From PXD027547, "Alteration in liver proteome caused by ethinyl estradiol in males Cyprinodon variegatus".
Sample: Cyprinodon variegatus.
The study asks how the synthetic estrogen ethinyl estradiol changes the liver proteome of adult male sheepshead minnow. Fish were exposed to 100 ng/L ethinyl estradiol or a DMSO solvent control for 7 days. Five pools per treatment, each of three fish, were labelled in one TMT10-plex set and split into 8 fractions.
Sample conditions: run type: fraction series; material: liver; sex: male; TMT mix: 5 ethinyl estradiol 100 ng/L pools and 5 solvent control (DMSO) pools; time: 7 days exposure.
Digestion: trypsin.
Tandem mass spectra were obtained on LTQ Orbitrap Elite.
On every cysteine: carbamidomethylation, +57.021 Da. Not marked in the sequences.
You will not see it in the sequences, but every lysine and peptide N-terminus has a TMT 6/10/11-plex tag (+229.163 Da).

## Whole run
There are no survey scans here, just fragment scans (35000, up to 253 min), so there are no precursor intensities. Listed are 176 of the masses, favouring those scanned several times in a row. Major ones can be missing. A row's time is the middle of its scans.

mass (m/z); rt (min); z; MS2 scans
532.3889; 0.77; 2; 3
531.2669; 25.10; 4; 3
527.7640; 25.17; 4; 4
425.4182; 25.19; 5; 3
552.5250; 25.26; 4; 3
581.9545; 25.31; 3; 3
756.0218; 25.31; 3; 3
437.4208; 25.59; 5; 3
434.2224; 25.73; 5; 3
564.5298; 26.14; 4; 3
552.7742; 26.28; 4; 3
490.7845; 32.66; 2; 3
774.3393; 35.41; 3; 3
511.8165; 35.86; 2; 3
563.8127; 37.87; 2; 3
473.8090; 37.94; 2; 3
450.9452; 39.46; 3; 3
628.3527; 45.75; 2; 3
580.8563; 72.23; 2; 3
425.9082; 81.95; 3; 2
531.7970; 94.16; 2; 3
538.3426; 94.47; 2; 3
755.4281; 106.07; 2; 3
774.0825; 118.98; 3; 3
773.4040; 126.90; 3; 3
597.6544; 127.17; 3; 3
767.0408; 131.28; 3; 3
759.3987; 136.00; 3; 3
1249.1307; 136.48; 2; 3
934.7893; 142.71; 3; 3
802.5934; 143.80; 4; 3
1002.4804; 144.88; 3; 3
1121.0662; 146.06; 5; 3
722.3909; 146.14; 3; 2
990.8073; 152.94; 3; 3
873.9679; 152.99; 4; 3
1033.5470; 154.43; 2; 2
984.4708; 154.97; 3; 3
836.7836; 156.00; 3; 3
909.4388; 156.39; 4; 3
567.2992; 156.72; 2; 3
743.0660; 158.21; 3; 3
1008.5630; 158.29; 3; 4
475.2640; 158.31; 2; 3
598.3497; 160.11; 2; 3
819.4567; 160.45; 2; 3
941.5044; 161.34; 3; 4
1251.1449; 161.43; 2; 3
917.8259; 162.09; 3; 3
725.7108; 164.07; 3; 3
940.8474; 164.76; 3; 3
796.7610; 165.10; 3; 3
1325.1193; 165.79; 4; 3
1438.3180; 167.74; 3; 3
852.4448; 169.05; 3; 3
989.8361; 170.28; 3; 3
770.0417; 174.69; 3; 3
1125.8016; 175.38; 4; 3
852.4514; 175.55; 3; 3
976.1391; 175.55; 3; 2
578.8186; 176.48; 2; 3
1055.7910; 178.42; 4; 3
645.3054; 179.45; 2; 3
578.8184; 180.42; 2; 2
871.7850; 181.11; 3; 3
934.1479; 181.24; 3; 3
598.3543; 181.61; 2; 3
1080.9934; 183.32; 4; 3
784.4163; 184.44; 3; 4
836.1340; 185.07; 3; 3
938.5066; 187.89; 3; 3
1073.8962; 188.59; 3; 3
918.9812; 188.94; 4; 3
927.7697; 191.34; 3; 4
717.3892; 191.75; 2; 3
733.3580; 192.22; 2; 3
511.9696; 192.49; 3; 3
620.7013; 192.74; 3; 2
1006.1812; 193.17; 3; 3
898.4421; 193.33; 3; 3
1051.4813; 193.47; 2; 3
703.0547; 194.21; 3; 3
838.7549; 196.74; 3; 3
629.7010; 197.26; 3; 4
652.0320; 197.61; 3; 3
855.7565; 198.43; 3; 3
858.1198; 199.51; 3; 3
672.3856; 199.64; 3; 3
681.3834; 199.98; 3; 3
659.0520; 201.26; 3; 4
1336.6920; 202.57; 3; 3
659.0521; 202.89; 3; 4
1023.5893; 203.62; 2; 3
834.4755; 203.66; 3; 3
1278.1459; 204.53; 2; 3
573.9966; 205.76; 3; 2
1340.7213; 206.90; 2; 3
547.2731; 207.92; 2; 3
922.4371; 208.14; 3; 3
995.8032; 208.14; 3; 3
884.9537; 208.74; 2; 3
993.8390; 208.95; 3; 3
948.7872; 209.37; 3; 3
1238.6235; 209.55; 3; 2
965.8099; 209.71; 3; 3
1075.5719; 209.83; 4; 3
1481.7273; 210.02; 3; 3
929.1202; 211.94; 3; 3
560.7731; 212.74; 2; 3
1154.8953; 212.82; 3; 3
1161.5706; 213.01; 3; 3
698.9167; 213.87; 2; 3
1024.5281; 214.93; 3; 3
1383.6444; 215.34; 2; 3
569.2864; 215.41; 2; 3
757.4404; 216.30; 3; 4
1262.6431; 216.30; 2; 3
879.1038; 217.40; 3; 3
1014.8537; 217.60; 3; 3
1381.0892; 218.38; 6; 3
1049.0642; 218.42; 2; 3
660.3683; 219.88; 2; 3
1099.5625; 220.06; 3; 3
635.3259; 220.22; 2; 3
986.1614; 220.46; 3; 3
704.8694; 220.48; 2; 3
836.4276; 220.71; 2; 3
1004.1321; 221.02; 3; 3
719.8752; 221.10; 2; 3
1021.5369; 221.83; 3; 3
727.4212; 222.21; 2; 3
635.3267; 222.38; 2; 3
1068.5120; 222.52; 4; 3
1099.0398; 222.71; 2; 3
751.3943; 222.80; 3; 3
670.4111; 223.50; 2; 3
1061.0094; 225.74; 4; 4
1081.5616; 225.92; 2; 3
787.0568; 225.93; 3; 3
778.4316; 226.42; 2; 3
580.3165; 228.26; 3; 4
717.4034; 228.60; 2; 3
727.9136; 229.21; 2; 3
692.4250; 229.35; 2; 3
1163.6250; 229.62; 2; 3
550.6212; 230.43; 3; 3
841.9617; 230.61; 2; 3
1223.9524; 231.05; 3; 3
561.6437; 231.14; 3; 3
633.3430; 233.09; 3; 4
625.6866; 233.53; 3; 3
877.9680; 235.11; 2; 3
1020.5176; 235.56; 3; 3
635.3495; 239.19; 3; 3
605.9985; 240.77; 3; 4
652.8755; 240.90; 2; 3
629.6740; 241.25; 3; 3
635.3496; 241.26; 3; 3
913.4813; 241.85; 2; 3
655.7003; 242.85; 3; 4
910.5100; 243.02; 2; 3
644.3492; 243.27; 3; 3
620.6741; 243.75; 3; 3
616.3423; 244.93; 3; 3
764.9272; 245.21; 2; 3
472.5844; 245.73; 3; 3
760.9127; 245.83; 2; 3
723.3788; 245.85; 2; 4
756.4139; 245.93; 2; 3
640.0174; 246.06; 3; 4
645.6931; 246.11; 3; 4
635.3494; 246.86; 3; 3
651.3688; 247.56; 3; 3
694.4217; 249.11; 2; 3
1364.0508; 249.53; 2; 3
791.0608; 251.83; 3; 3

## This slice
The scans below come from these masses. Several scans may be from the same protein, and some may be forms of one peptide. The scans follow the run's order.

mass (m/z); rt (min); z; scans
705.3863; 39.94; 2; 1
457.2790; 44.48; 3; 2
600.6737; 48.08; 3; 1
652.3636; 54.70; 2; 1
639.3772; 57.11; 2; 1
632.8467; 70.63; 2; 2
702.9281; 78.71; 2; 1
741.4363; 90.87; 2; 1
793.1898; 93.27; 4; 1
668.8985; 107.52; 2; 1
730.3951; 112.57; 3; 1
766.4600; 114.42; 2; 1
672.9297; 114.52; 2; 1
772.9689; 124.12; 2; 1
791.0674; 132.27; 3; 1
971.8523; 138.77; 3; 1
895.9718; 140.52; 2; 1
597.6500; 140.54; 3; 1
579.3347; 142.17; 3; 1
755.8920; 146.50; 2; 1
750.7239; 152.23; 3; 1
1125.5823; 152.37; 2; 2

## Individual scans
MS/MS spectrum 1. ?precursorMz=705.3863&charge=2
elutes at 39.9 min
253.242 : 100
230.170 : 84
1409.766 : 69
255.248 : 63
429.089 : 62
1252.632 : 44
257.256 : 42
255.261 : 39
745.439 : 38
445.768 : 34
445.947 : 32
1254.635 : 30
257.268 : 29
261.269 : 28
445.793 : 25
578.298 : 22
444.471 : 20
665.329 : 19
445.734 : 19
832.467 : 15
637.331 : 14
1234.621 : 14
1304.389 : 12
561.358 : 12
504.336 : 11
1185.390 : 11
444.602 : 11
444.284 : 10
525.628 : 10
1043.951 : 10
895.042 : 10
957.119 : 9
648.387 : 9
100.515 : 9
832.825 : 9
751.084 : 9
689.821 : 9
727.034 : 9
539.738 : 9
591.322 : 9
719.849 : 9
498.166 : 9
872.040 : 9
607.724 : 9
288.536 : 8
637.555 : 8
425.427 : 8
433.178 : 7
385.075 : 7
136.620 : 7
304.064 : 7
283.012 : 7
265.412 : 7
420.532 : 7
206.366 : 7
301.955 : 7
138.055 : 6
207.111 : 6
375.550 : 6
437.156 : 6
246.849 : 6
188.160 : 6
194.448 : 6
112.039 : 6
Interpretation: SSSSSPSGAGK
Match probability: 0.80
Not ruled out: none in contention
Protein: E3 UFM1-protein ligase 1 (A0A3Q2CWR1), if the peptide is right
Identified fragments:
* 504.336 = y3
* 561.358 = y4
* 648.387 = y5
* 745.439 = y6
* 832.467 = y7
* 578.298 = b4
* 665.329 = b5
* 637.331 = a5
* 1409.766 = prec
* 230.170 = cleaved tag

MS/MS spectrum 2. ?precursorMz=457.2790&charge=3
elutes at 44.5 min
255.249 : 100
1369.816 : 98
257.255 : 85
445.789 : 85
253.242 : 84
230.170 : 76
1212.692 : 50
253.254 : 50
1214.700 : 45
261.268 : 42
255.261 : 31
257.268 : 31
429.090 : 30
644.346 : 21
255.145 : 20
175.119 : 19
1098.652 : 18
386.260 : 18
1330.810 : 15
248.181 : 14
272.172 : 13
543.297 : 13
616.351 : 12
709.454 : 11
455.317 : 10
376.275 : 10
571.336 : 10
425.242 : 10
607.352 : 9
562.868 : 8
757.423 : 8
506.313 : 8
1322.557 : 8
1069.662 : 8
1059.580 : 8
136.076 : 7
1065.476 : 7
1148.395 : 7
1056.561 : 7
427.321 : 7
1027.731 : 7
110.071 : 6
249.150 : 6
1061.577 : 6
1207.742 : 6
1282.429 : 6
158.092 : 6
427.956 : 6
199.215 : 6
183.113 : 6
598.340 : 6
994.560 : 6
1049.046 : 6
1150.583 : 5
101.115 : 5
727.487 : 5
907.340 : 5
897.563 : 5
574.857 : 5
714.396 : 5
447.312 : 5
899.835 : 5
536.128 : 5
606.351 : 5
Interpretation: none found

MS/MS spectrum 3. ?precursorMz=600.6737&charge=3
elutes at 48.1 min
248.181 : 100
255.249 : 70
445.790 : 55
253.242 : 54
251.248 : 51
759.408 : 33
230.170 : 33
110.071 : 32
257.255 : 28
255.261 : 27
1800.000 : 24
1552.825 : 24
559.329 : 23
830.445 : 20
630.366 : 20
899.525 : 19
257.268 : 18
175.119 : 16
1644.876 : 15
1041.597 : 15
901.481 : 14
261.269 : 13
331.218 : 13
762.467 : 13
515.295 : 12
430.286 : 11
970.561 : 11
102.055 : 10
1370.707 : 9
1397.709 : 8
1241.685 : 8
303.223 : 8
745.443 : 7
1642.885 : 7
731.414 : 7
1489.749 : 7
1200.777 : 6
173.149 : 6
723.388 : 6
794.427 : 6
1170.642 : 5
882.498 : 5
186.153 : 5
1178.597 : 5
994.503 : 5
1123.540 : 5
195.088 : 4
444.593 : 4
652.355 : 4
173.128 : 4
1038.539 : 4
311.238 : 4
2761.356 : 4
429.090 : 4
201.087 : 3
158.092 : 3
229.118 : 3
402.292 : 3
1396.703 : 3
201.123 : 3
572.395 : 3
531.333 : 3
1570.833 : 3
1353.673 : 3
Interpretation: no confident match

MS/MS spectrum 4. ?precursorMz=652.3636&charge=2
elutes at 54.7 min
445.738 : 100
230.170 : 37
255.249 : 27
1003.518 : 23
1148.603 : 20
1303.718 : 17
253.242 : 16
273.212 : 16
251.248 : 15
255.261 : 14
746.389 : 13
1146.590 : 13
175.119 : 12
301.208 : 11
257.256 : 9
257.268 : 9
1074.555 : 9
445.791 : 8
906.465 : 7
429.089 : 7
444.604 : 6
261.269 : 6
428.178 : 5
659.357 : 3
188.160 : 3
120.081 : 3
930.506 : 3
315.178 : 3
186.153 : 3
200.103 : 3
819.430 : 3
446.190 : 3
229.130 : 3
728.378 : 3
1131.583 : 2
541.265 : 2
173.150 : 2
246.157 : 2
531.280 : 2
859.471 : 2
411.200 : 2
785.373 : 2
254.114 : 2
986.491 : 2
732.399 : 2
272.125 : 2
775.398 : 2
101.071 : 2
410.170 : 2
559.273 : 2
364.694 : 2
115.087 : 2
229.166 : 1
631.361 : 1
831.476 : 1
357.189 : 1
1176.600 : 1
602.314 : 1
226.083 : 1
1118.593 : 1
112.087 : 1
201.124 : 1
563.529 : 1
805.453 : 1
Interpretation: APSSSSIAQAR
Match probability: 0.99
Not ruled out: none in contention
Protein: Guanine nucleotide-binding protein subunit gamma (A0A3Q2E362)
Identified fragments:
* 175.119 = y1
* 246.157 = y2
* 732.399 = y7
* 819.430 = y8
* 906.465 = y9
* 1003.518 = y10
* 301.208 = b1
* 659.357 = b5
* 746.389 = b6
* 859.471 = b7
* 930.506 = b8
* 229.130 = y2-NH3
* 357.189 = y3-NH3
* 986.491 = y10-NH3
* 728.378 = b6-H2O
* 273.212 = a1
* 631.361 = a5
* 831.476 = a7
* 1303.718 = prec
* 254.114 = internal-PSS-H2O
* 272.125 = internal-PSS
* 446.190 = internal-PSSSS
* 559.273 = internal-PSSSSI
* 101.071 = immonium Q
* 112.087 = immonium R-NH3
* 230.170 = cleaved tag

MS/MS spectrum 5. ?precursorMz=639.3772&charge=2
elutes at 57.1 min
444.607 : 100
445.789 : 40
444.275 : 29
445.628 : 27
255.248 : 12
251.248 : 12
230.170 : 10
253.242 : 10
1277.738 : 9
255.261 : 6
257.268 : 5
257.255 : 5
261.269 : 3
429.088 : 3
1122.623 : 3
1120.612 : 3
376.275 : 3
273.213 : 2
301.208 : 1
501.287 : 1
Interpretation: AAEGSGSIK
Match probability: 0.90
Not ruled out: none in contention
Protein: E3 UFM1-protein ligase 1 (A0A3Q2CWR1)
Identified fragments:
* 376.275 = y1
* 301.208 = b1
* 501.287 = b3
* 273.213 = a1
* 1277.738 = prec
* 230.170 = cleaved tag

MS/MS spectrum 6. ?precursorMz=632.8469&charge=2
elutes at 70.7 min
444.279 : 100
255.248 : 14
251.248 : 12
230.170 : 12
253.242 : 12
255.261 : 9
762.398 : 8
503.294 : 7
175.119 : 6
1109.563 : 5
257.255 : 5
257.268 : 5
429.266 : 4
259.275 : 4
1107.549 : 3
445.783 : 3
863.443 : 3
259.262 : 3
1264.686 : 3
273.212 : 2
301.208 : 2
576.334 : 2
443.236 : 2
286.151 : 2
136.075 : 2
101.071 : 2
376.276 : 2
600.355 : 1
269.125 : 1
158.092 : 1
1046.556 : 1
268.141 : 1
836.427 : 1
Interpretation: AQFADTVQR
Match probability: 0.99
Not ruled out: none in contention
Protein: E3 UFM1-protein ligase 1 (A0A3Q2CWR1)
Identified fragments:
* 175.119 = y1
* 503.294 = y4
* 836.427 = y7
* 301.208 = b1
* 429.266 = b2
* 576.334 = b3
* 762.398 = b5
* 863.443 = b6
* 158.092 = y1-NH3
* 286.151 = y2-NH3
* 273.212 = a1
* 1264.686 = prec
* 101.071 = immonium Q
* 230.170 = cleaved tag

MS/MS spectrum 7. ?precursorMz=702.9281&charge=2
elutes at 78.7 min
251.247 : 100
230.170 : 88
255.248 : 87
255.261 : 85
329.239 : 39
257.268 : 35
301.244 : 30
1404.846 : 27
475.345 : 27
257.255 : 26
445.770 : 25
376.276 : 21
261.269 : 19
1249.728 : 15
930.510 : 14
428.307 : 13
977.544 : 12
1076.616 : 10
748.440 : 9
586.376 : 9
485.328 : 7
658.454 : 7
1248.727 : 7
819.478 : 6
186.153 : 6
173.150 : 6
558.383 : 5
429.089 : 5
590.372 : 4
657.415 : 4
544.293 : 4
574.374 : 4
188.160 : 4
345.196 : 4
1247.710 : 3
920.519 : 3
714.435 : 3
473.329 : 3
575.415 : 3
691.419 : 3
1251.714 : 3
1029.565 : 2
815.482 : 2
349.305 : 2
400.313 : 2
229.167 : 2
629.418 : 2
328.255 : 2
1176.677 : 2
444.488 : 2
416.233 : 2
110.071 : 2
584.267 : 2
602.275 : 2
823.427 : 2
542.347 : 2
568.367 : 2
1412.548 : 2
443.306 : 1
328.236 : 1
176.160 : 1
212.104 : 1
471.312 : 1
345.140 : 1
Interpretation: VVGTAGTDVK
Match probability: 0.99
Not ruled out: none in contention
Protein: Prostaglandin reductase 1 (A0A3Q2D1W3)
Identified fragments:
* 376.276 = y1
* 475.345 = y2
* 590.372 = y3
* 691.419 = y4
* 748.440 = y5
* 819.478 = y6
* 920.519 = y7
* 977.544 = y8
* 1076.616 = y9
* 329.239 = b1
* 428.307 = b2
* 485.328 = b3
* 586.376 = b4
* 657.415 = b5
* 714.435 = b6
* 815.482 = b7
* 930.510 = b8
* 568.367 = b4-H2O
* 301.244 = a1
* 400.313 = a2
* 558.383 = a4
* 629.418 = a5
* 1404.846 = prec
* 345.140 = internal-AGTD
* 230.170 = cleaved tag

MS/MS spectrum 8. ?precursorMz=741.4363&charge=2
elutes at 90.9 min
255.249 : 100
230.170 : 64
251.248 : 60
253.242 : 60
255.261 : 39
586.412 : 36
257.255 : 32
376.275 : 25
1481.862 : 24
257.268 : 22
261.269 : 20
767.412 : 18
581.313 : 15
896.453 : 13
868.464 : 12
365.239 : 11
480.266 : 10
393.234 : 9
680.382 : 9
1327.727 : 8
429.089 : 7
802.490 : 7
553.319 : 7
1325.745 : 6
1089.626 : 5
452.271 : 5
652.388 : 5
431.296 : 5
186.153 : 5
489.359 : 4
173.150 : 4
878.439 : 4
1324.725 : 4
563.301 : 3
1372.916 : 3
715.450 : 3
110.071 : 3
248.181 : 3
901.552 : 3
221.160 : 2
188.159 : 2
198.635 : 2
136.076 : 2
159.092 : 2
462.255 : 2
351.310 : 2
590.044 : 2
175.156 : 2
Interpretation: YSTVSEPLK
Match probability: 0.99
Not ruled out: none in contention
Protein: Phospholipase A2-activating protein (A0A3Q2D3U2)
Identified fragments:
* 376.275 = y1
* 489.359 = y2
* 586.412 = y3
* 715.450 = y4
* 802.490 = y5
* 901.552 = y6
* 1089.626 = y8
* 393.234 = b1
* 480.266 = b2
* 581.313 = b3
* 680.382 = b4
* 767.412 = b5
* 896.453 = b6
* 462.255 = b2-H2O
* 563.301 = b3-H2O
* 878.439 = b6-H2O
* 365.239 = a1
* 452.271 = a2
* 553.319 = a3
* 652.388 = a4
* 868.464 = a6
* 1481.862 = prec
* 136.076 = immonium Y
* 230.170 = cleaved tag

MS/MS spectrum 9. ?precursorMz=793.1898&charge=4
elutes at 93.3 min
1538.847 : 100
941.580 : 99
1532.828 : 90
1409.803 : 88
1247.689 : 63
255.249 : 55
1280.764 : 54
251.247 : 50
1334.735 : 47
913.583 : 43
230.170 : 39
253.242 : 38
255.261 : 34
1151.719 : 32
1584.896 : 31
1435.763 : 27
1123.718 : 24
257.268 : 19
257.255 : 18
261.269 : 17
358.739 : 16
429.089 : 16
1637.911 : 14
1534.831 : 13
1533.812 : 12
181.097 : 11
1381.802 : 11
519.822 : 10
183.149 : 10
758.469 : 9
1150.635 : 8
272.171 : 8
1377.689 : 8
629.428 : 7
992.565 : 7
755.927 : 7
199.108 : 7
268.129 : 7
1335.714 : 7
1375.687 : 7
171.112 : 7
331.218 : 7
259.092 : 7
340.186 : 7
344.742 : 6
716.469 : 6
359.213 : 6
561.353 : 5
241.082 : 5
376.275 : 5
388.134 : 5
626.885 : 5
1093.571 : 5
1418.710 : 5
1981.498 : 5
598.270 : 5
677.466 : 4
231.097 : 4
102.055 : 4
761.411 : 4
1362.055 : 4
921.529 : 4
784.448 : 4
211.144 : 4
Interpretation: EKPQPIEEEVPTSPSAAYEKPR
Match probability: 0.99
Not ruled out: none in contention
Protein: LIM domain and actin-binding protein 1-like (A0A3Q2G8V0)
Identified fragments:
* 272.171 = y2
* 629.428 = y3
* 758.469 = y4
* 921.529 = y5
* 992.565 = y6
* 1150.635 = y8
* 1247.689 = y9
* 1334.735 = y10
* 1435.763 = y11
* 1532.828 = y12
* 359.213 = b1
* 716.469 = b2
* 358.739 = b2++
* 941.580 = b4
* 519.822 = b5++
* 1151.719 = b6
* 1280.764 = b7
* 1409.803 = b8
* 1538.847 = b9
* 1637.911 = b10
* 761.411 = b9-NH3++
* 331.218 = a1
* 913.583 = a4
* 1123.718 = a6
* 1381.802 = a8
* 171.112 = internal-PT-CO
* 181.097 = internal-PT-H2O
* 183.149 = internal-PI-CO
* 199.108 = internal-PT
* 211.144 = internal-PI
* 231.097 = internal-EE-CO
* 241.082 = internal-EE-H2O
* 259.092 = internal-EE
* 340.186 = internal-PIE
* 388.134 = internal-EEE
* 598.270 = internal-PIEEE
* 102.055 = immonium E
* 230.170 = cleaved tag

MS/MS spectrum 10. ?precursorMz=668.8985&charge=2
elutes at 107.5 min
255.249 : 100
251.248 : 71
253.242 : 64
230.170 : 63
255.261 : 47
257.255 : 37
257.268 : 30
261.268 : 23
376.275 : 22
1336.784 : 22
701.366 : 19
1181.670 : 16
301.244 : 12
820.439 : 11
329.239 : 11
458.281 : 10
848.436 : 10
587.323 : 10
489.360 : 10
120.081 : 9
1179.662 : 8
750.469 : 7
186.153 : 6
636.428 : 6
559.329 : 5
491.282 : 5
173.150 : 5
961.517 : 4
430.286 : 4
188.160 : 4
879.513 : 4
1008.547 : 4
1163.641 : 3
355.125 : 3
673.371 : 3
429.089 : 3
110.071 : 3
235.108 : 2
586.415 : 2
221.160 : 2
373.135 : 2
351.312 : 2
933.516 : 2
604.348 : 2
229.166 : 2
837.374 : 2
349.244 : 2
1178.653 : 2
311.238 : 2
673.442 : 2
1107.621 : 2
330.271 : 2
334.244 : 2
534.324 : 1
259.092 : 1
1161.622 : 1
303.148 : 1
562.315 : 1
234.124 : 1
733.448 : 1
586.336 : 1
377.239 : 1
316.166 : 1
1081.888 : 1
Interpretation: VEENFLK
Match probability: 0.99
Not ruled out: none in contention
Protein: PAT complex subunit CCDC47 (A0A3Q2CV64)
Identified fragments:
* 376.275 = y1
* 489.360 = y2
* 636.428 = y3
* 750.469 = y4
* 879.513 = y5
* 1008.547 = y6
* 329.239 = b1
* 458.281 = b2
* 587.323 = b3
* 701.366 = b4
* 848.436 = b5
* 961.517 = b6
* 733.448 = y4-NH3
* 301.244 = a1
* 430.286 = a2
* 559.329 = a3
* 673.371 = a4
* 820.439 = a5
* 1336.784 = prec
* 355.125 = internal-EEN-H2O
* 373.135 = internal-EEN
* 120.081 = immonium F
* 230.170 = cleaved tag

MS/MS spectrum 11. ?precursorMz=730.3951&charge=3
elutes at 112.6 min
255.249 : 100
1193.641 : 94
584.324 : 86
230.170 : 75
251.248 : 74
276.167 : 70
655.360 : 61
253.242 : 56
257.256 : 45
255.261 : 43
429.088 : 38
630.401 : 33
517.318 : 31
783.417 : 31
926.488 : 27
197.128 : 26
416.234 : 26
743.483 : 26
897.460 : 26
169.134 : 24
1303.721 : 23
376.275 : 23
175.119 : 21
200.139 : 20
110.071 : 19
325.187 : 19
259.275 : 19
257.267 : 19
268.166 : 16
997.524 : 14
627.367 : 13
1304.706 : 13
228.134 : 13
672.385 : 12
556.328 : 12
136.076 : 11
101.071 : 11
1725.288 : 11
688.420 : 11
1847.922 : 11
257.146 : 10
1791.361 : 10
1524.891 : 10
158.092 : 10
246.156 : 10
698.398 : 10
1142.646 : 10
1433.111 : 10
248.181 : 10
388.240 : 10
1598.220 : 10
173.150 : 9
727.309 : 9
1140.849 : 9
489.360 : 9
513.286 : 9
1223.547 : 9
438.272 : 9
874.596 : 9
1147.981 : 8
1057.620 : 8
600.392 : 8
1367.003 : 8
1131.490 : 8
Interpretation: DAPAAQNVPVAPVQLCPGR
Match probability: 0.99
Not ruled out: none in contention
Protein: Alpha-2-HS-glycoprotein 2 (A0A3Q2DWT3)
Identified fragments:
* 175.119 = y1
* 926.488 = y8
* 997.524 = y9
* 1193.641 = y11
* 416.234 = b2
* 513.286 = b3
* 584.324 = b4
* 655.360 = b5
* 783.417 = b6
* 897.460 = b7
* 158.092 = y1-NH3
* 388.240 = a2
* 556.328 = a4
* 627.367 = a5
* 268.166 = internal-PVA
* 325.187 = internal-PVQ
* 438.272 = internal-PVQL
* 101.071 = immonium Q
* 230.170 = cleaved tag

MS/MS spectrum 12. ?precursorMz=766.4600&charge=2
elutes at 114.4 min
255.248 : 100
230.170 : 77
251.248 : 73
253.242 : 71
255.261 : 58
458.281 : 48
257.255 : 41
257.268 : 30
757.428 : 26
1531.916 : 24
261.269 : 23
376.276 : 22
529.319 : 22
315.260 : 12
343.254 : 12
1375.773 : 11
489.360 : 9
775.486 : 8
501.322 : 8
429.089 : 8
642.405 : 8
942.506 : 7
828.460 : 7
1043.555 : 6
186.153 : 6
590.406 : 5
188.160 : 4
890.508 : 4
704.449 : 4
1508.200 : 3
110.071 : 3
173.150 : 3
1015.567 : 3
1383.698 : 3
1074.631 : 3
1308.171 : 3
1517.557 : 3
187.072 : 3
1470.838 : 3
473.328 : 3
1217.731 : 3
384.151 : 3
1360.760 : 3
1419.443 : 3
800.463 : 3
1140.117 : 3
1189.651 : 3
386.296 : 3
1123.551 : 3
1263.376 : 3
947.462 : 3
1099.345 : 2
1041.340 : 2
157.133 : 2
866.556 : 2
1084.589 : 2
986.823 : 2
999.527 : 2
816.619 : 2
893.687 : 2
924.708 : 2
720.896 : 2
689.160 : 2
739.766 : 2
Interpretation: IDAIDANTIK
Match probability: 0.99
Not ruled out: none in contention
Protein: Mitochondrial-processing peptidase subunit beta (A0A3Q2C815)
Identified fragments:
* 376.276 = y1
* 489.360 = y2
* 590.406 = y3
* 704.449 = y4
* 775.486 = y5
* 890.508 = y6
* 1074.631 = y8
* 1189.651 = y9
* 343.254 = b1
* 458.281 = b2
* 529.319 = b3
* 642.405 = b4
* 757.428 = b5
* 828.460 = b6
* 942.506 = b7
* 1043.555 = b8
* 315.260 = a1
* 501.322 = a3
* 1015.567 = a8
* 1531.916 = prec
* 230.170 = cleaved tag

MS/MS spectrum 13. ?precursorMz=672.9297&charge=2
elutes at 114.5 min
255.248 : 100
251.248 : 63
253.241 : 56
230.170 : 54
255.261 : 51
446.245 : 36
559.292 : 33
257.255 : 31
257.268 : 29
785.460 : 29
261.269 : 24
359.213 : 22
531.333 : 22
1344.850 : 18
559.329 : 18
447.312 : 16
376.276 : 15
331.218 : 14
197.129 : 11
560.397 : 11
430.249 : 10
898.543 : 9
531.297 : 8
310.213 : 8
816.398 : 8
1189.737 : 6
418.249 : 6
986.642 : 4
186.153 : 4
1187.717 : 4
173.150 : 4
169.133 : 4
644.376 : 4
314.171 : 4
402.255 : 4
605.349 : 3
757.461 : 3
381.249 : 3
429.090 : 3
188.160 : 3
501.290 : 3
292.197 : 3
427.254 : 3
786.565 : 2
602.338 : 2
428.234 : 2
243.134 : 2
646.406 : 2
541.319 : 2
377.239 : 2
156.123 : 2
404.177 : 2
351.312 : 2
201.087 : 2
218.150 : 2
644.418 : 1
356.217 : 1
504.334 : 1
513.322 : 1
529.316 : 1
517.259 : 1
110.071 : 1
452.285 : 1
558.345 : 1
Interpretation: EAELLIAK
Match probability: 0.85
Not ruled out: EAELIIAK [0.15]
Protein: T-complex protein 1 subunit beta (A0A3Q2G3T1)
Identified fragments, assuming the first:
* 376.276 = y1
* 447.312 = y2
* 560.397 = y3
* 786.565 = y5
* 986.642 = y7
* 359.213 = b1
* 430.249 = b2
* 559.292 = b3
* 785.460 = b5
* 898.543 = b6
* 331.218 = a1
* 402.255 = a2
* 531.297 = a3
* 757.461 = a5
* 1344.850 = prec
* 314.171 = internal-AEL
* 356.217 = internal-ELL
* 427.254 = internal-AELL
* 230.170 = cleaved tag

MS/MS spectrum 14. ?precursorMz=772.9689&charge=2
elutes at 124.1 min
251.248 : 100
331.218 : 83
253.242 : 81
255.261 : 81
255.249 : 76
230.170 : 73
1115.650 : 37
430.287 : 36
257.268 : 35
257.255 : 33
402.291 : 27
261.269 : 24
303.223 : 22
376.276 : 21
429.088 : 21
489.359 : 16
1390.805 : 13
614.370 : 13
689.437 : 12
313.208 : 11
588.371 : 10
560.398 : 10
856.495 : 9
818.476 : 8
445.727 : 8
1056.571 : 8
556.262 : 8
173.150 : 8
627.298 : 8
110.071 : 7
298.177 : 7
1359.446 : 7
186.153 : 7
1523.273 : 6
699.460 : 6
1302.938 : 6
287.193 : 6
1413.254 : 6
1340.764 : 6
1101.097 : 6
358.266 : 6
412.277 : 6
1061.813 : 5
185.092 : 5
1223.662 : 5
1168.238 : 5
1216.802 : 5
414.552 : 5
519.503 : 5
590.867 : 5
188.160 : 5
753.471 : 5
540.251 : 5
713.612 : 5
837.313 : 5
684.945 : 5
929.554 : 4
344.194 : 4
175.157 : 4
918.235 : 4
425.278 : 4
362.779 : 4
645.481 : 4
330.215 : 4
Interpretation: TVPSLEEALK
Match probability: 0.99
Not ruled out: none in contention
Protein: Prostaglandin reductase 1 (A0A3Q2D1W3)
Identified fragments:
* 376.276 = y1
* 489.359 = y2
* 560.398 = y3
* 689.437 = y4
* 818.476 = y5
* 1115.650 = y8
* 331.218 = b1
* 430.287 = b2
* 614.370 = b4
* 856.495 = b6
* 1056.571 = b8
* 358.266 = y1-H2O
* 412.277 = b2-H2O
* 303.223 = a1
* 402.291 = a2
* 298.177 = internal-PSL
* 556.262 = internal-PSLEE
* 627.298 = internal-PSLEEA
* 230.170 = cleaved tag

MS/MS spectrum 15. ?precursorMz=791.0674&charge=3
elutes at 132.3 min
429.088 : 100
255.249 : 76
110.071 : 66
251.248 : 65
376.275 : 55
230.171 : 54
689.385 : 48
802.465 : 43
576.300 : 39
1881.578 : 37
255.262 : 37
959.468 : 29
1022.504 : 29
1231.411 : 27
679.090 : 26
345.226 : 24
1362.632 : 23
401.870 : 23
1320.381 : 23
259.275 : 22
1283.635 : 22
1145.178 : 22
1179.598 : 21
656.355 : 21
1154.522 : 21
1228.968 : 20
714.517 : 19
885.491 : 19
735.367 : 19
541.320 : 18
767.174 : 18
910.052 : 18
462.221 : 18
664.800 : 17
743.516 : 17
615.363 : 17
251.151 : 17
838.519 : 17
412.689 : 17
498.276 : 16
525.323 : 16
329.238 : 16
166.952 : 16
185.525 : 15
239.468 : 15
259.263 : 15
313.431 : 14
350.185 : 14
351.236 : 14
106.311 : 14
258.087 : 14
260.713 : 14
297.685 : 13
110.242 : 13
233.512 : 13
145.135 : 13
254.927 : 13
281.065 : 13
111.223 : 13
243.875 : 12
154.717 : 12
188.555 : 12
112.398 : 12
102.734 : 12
Interpretation: TNMLLHLDGSTPICEDIGR
Match probability: 0.90
Not ruled out: none in contention
Protein: Mitochondrial-processing peptidase subunit beta (A0A3Q2C815)
Identified fragments:
* 345.226 = y3
* 959.468 = y8
* 576.300 = b3
* 689.385 = b4
* 802.465 = b5
* 656.355 = b10++
* 110.071 = immonium H
* 230.171 = cleaved tag

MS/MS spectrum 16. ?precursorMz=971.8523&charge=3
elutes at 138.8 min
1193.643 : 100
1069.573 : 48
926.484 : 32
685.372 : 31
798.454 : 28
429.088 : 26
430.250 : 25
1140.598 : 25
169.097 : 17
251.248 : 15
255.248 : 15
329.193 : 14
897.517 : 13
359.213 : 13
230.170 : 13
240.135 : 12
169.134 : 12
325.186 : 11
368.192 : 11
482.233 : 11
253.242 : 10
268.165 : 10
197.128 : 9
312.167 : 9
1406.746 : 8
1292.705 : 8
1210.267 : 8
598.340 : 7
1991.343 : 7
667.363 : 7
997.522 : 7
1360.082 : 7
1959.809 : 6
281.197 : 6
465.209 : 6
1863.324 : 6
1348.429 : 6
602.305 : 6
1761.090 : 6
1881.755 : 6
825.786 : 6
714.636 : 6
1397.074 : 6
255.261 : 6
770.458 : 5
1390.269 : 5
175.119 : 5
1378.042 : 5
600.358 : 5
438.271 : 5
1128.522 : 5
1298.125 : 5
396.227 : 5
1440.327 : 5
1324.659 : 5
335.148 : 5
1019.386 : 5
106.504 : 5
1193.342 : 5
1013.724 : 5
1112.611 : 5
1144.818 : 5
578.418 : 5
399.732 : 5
Relative to scan 11, this peptide measures about 724.37 Da heavier. Recurring here: that scan's y1, y8, y9 and y11. Shifted by that mass: that scan's b2 to 1140.598 (b10 here).
Interpretation: EAPASIVGDAPAAQNVPVAPVQLCPGR
Match probability: 0.99
Not ruled out: none in contention
Protein: Alpha-2-HS-glycoprotein 2 (A0A3Q2DWT3)
Identified fragments:
* 175.119 = y1
* 329.193 = y3
* 602.305 = y5
* 926.484 = y8
* 997.522 = y9
* 1193.643 = y11
* 1292.705 = y12
* 1406.746 = y13
* 359.213 = b1
* 430.250 = b2
* 598.340 = b4
* 685.372 = b5
* 798.454 = b6
* 897.517 = b7
* 1069.573 = b9
* 1140.598 = b10
* 312.167 = y3-NH3
* 667.363 = b5-H2O
* 770.458 = a6
* 1112.611 = a10
* 169.097 = internal-AP
* 169.134 = internal-VP-CO
* 197.128 = internal-VP
* 240.135 = internal-APA
* 268.165 = internal-PVA
* 325.186 = internal-PVQ
* 368.192 = internal-PAAQ
* 438.271 = internal-PVQL
* 482.233 = internal-PAAQN
* 230.170 = cleaved tag

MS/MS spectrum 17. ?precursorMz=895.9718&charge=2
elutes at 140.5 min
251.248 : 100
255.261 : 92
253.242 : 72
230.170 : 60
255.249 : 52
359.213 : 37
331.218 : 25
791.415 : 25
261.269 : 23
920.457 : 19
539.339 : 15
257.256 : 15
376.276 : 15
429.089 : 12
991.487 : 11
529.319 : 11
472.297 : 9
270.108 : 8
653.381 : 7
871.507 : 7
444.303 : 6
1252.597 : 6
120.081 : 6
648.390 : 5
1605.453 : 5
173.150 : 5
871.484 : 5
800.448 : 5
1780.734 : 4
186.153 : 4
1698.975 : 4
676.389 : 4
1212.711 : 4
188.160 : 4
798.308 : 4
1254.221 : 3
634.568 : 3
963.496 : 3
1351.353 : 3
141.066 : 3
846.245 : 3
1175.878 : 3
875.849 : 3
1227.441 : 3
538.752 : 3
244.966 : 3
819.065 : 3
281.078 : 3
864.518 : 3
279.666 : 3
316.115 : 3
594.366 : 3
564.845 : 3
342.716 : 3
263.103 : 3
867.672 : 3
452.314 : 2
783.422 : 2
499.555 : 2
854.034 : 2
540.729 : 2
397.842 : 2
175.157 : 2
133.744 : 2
Interpretation: ELGFDEAFNYK
Match probability: 0.99
Not ruled out: none in contention
Protein: Prostaglandin reductase 1 (A0A3Q2D1W3)
Identified fragments:
* 376.276 = y1
* 539.339 = y2
* 653.381 = y3
* 800.448 = y4
* 871.484 = y5
* 359.213 = b1
* 472.297 = b2
* 529.319 = b3
* 676.389 = b4
* 791.415 = b5
* 920.457 = b6
* 991.487 = b7
* 1252.597 = b9
* 783.422 = y4-NH3
* 331.218 = a1
* 444.303 = a2
* 648.390 = a4
* 963.496 = a7
* 316.115 = internal-DEA
* 120.081 = immonium F
* 230.170 = cleaved tag

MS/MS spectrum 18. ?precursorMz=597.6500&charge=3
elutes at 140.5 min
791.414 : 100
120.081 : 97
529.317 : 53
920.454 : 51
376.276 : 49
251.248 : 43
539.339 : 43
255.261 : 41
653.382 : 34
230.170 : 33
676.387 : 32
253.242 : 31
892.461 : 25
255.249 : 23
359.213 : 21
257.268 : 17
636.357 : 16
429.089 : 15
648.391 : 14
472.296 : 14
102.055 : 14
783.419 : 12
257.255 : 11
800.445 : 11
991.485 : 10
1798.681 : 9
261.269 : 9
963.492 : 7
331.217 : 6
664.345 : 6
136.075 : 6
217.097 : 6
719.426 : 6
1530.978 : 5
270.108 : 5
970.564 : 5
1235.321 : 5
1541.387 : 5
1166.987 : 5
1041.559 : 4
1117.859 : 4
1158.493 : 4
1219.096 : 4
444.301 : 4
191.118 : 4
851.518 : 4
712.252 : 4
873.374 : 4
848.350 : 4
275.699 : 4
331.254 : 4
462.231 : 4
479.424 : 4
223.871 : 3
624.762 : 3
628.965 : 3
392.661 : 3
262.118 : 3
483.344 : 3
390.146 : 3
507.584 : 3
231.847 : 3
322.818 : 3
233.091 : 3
The same neutral mass as scan 17, at another charge and at about the same time. Shared peaks include scan 17's b4, b5, b6, b7, y1, y2, y3 and y4.
Interpretation: ELGFDEAFNYK
Match probability: 0.99
Not ruled out: none in contention
Protein: Prostaglandin reductase 1 (A0A3Q2D1W3)
Identified fragments:
* 376.276 = y1
* 539.339 = y2
* 653.382 = y3
* 800.445 = y4
* 359.213 = b1
* 472.296 = b2
* 529.317 = b3
* 676.387 = b4
* 791.414 = b5
* 920.454 = b6
* 991.485 = b7
* 636.357 = y3-NH3
* 783.419 = y4-NH3
* 331.217 = a1
* 444.301 = a2
* 648.391 = a4
* 892.461 = a6
* 963.492 = a7
* 262.118 = internal-FN
* 102.055 = immonium E
* 120.081 = immonium F
* 136.075 = immonium Y
* 230.170 = cleaved tag

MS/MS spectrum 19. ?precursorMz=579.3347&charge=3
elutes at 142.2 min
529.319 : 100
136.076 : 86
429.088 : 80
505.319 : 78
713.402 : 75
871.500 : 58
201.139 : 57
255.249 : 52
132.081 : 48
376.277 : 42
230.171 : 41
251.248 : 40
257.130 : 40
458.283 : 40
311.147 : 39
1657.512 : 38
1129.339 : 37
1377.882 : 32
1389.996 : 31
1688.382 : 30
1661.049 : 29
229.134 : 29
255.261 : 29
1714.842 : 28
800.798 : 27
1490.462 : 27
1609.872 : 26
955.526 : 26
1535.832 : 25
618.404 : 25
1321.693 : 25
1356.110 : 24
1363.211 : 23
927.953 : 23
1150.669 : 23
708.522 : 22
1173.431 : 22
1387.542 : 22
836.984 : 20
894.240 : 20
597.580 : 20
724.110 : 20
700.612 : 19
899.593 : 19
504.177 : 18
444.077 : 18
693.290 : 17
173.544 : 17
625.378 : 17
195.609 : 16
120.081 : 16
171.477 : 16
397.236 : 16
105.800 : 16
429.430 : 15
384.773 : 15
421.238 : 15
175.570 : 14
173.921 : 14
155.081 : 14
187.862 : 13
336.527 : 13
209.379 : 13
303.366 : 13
Interpretation: LDAPSLEYLEK
Match probability: 0.95
Not ruled out: none in contention
Protein: Succinate dehydrogenase assembly factor 2, mitochondrial (SDHAF2, A0A3Q2DV63)
Identified fragments:
* 376.277 = y1
* 505.319 = y2
* 618.404 = y3
* 458.283 = b2
* 529.319 = b3
* 713.402 = b5
* 955.526 = b7
* 136.076 = immonium Y
* 230.171 = cleaved tag

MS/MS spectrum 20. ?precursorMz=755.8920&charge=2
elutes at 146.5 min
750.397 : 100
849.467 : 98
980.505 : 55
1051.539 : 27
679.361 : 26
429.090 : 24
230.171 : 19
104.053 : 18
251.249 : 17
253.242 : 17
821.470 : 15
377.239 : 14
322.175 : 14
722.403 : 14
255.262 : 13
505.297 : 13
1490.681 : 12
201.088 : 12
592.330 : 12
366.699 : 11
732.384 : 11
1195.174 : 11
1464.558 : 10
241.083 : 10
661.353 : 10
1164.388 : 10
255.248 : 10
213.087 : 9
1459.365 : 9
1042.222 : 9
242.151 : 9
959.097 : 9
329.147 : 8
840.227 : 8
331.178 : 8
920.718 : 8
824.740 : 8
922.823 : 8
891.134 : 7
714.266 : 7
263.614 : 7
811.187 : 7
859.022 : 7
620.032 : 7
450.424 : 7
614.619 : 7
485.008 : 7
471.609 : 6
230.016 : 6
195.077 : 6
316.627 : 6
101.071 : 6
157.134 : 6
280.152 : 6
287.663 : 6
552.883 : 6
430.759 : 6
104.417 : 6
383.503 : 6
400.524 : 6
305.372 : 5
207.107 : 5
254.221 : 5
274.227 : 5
Interpretation: FQSSAVMALQEA
Match probability: 0.99
Not ruled out: none in contention
Protein: Core Histone H2A/H2B/H3 domain-containing protein (A0A3Q2DFY3)
Identified fragments:
* 377.239 = b1
* 505.297 = b2
* 592.330 = b3
* 679.361 = b4
* 750.397 = b5
* 849.467 = b6
* 980.505 = b7
* 1051.539 = b8
* 201.088 = y2-H2O
* 329.147 = y3-H2O
* 661.353 = b4-H2O
* 732.384 = b5-H2O
* 722.403 = a5
* 821.470 = a6
* 242.151 = internal-LQ
* 101.071 = immonium Q
* 104.053 = immonium M
* 230.171 = cleaved tag

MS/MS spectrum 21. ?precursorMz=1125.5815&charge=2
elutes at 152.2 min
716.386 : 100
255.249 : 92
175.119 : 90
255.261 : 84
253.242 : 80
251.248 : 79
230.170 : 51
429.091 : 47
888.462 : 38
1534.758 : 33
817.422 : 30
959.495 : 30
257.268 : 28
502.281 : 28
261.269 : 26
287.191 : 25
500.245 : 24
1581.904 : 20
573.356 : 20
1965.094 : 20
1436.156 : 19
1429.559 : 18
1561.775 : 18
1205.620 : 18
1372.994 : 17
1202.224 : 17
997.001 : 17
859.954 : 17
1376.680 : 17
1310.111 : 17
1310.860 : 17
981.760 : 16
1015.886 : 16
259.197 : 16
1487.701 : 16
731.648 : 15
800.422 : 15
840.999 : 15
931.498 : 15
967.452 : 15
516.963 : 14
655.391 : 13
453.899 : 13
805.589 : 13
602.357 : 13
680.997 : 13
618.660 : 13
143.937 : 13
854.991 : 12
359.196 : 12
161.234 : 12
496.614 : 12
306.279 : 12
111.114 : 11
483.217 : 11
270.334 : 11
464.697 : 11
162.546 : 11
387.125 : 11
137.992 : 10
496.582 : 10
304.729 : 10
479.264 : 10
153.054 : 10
Interpretation: GTGGVDTAAVGGVFDISNLDR
Match probability: 0.90
Not ruled out: none in contention
Protein: Creatine kinase U-type, mitochondrial (A0A3Q2DYS4)
Identified fragments:
* 175.119 = y1
* 287.191 = b1
* 502.281 = b4
* 817.422 = b7
* 888.462 = b8
* 959.495 = b9
* 500.245 = y4-NH3
* 259.197 = a1
* 931.498 = a9
* 230.170 = cleaved tag

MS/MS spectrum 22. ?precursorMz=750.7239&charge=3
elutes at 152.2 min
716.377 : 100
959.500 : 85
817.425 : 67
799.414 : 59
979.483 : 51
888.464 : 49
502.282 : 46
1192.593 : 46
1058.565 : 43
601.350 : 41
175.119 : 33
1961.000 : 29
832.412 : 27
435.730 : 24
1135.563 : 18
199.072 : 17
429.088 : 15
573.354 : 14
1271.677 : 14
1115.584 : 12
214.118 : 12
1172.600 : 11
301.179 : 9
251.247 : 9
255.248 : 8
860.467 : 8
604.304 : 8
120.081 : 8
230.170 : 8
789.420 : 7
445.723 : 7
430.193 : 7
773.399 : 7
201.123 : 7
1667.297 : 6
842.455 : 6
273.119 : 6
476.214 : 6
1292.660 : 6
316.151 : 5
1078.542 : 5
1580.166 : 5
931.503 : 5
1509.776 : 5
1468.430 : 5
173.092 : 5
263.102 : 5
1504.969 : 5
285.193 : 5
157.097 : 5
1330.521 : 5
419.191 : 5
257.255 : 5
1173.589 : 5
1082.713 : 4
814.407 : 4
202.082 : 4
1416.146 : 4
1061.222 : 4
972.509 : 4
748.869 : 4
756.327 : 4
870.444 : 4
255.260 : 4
The same neutral mass as scan 21, in a different charge state and at about the same time. The peaks in common include that scan's b4, b7, b8, b9 and y1.
Interpretation: GTGGVDTAAVGGVFDISNLDR
Match probability: 0.99
Not ruled out: none in contention
Protein: Creatine kinase U-type, mitochondrial (A0A3Q2DYS4)
Identified fragments:
* 175.119 = y1
* 604.304 = y5
* 832.412 = y7
* 979.483 = y8
* 1078.542 = y9
* 1135.563 = y10
* 1192.593 = y11
* 502.282 = b4
* 601.350 = b5
* 716.377 = b6
* 817.425 = b7
* 888.464 = b8
* 959.500 = b9
* 1058.565 = b10
* 1115.584 = b11
* 1172.600 = b12
* 1271.677 = b13
* 1961.000 = b19
* 273.119 = y2-NH3
* 814.407 = y7-H2O
* 799.414 = b7-H2O
* 870.444 = b8-H2O
* 573.354 = a5
* 860.467 = a8
* 931.503 = a9
* 157.097 = internal-GV
* 173.092 = internal-TA
* 201.123 = internal-IS
* 202.082 = internal-SN
* 214.118 = internal-GGV
* 263.102 = internal-FD
* 316.151 = internal-VDT
* 419.191 = internal-GVFD
* 430.193 = internal-DISN
* 120.081 = immonium F
* 230.170 = cleaved tag

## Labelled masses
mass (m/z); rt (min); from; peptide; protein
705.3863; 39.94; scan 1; SSSSSPSGAGK (uncertain); E3 UFM1-protein ligase 1 (A0A3Q2CWR1), if the peptide is right
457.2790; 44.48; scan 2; unlabelled; -
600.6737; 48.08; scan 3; unlabelled; -
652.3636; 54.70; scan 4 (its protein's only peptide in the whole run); APSSSSIAQAR; Guanine nucleotide-binding protein subunit gamma (A0A3Q2E362) (rests on one peptide)
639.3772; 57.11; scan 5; AAEGSGSIK; E3 UFM1-protein ligase 1 (A0A3Q2CWR1)
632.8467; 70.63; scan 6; AQFADTVQR; E3 UFM1-protein ligase 1 (A0A3Q2CWR1)
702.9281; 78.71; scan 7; VVGTAGTDVK; Prostaglandin reductase 1 (A0A3Q2D1W3)
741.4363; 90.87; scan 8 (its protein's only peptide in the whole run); YSTVSEPLK; Phospholipase A2-activating protein (A0A3Q2D3U2) (rests on one peptide)
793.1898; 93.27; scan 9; EKPQPIEEEVPTSPSAAYEKPR; LIM domain and actin-binding protein 1-like (A0A3Q2G8V0)
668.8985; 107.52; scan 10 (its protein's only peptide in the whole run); VEENFLK; PAT complex subunit CCDC47 (A0A3Q2CV64) (rests on one peptide)
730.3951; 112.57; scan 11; DAPAAQNVPVAPVQLCPGR; Alpha-2-HS-glycoprotein 2 (A0A3Q2DWT3)
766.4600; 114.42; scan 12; IDAIDANTIK; Mitochondrial-processing peptidase subunit beta (A0A3Q2C815)
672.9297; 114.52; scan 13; EAELLIAK; T-complex protein 1 subunit beta (A0A3Q2G3T1)
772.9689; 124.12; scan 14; TVPSLEEALK; Prostaglandin reductase 1 (A0A3Q2D1W3)
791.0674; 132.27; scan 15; TNMLLHLDGSTPICEDIGR; Mitochondrial-processing peptidase subunit beta (A0A3Q2C815)
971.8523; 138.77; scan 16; EAPASIVGDAPAAQNVPVAPVQLCPGR; Alpha-2-HS-glycoprotein 2 (A0A3Q2DWT3)
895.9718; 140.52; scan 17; ELGFDEAFNYK; Prostaglandin reductase 1 (A0A3Q2D1W3)
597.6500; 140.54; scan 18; ELGFDEAFNYK; Prostaglandin reductase 1 (A0A3Q2D1W3)
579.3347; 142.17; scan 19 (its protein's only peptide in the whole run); LDAPSLEYLEK; SDHAF2 (rests on one peptide)
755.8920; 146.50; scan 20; FQSSAVMALQEA; Core Histone H2A/H2B/H3 domain-containing protein (A0A3Q2DFY3)
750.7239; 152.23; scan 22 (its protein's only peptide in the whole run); GTGGVDTAAVGGVFDISNLDR; Creatine kinase U-type, mitochondrial (A0A3Q2DYS4) (rests on one peptide)
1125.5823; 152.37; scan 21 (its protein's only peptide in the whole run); GTGGVDTAAVGGVFDISNLDR; Creatine kinase U-type, mitochondrial (A0A3Q2DYS4) (rests on one peptide)

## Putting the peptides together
- Scans 5 and 6: 2 peptides of E3 UFM1-protein ligase 1 (A0A3Q2CWR1). These scans cover residues 18-26 and 401-409 of its 736 residues. Scan 1 may belong here too.
- Scans 7, 14, 17 and 18: 3 peptides of Prostaglandin reductase 1 (A0A3Q2D1W3). These scans cover residues 170-179 and 185-205 of its 329 residues.
- Scans 11 and 16: 2 peptides of Alpha-2-HS-glycoprotein 2 (A0A3Q2DWT3). These scans cover residues 338-364 of its 368 residues.
- Scans 12 and 15: 2 peptides of Mitochondrial-processing peptidase subunit beta (A0A3Q2C815). These scans cover residues 400-418 and 436-445 of its 483 residues.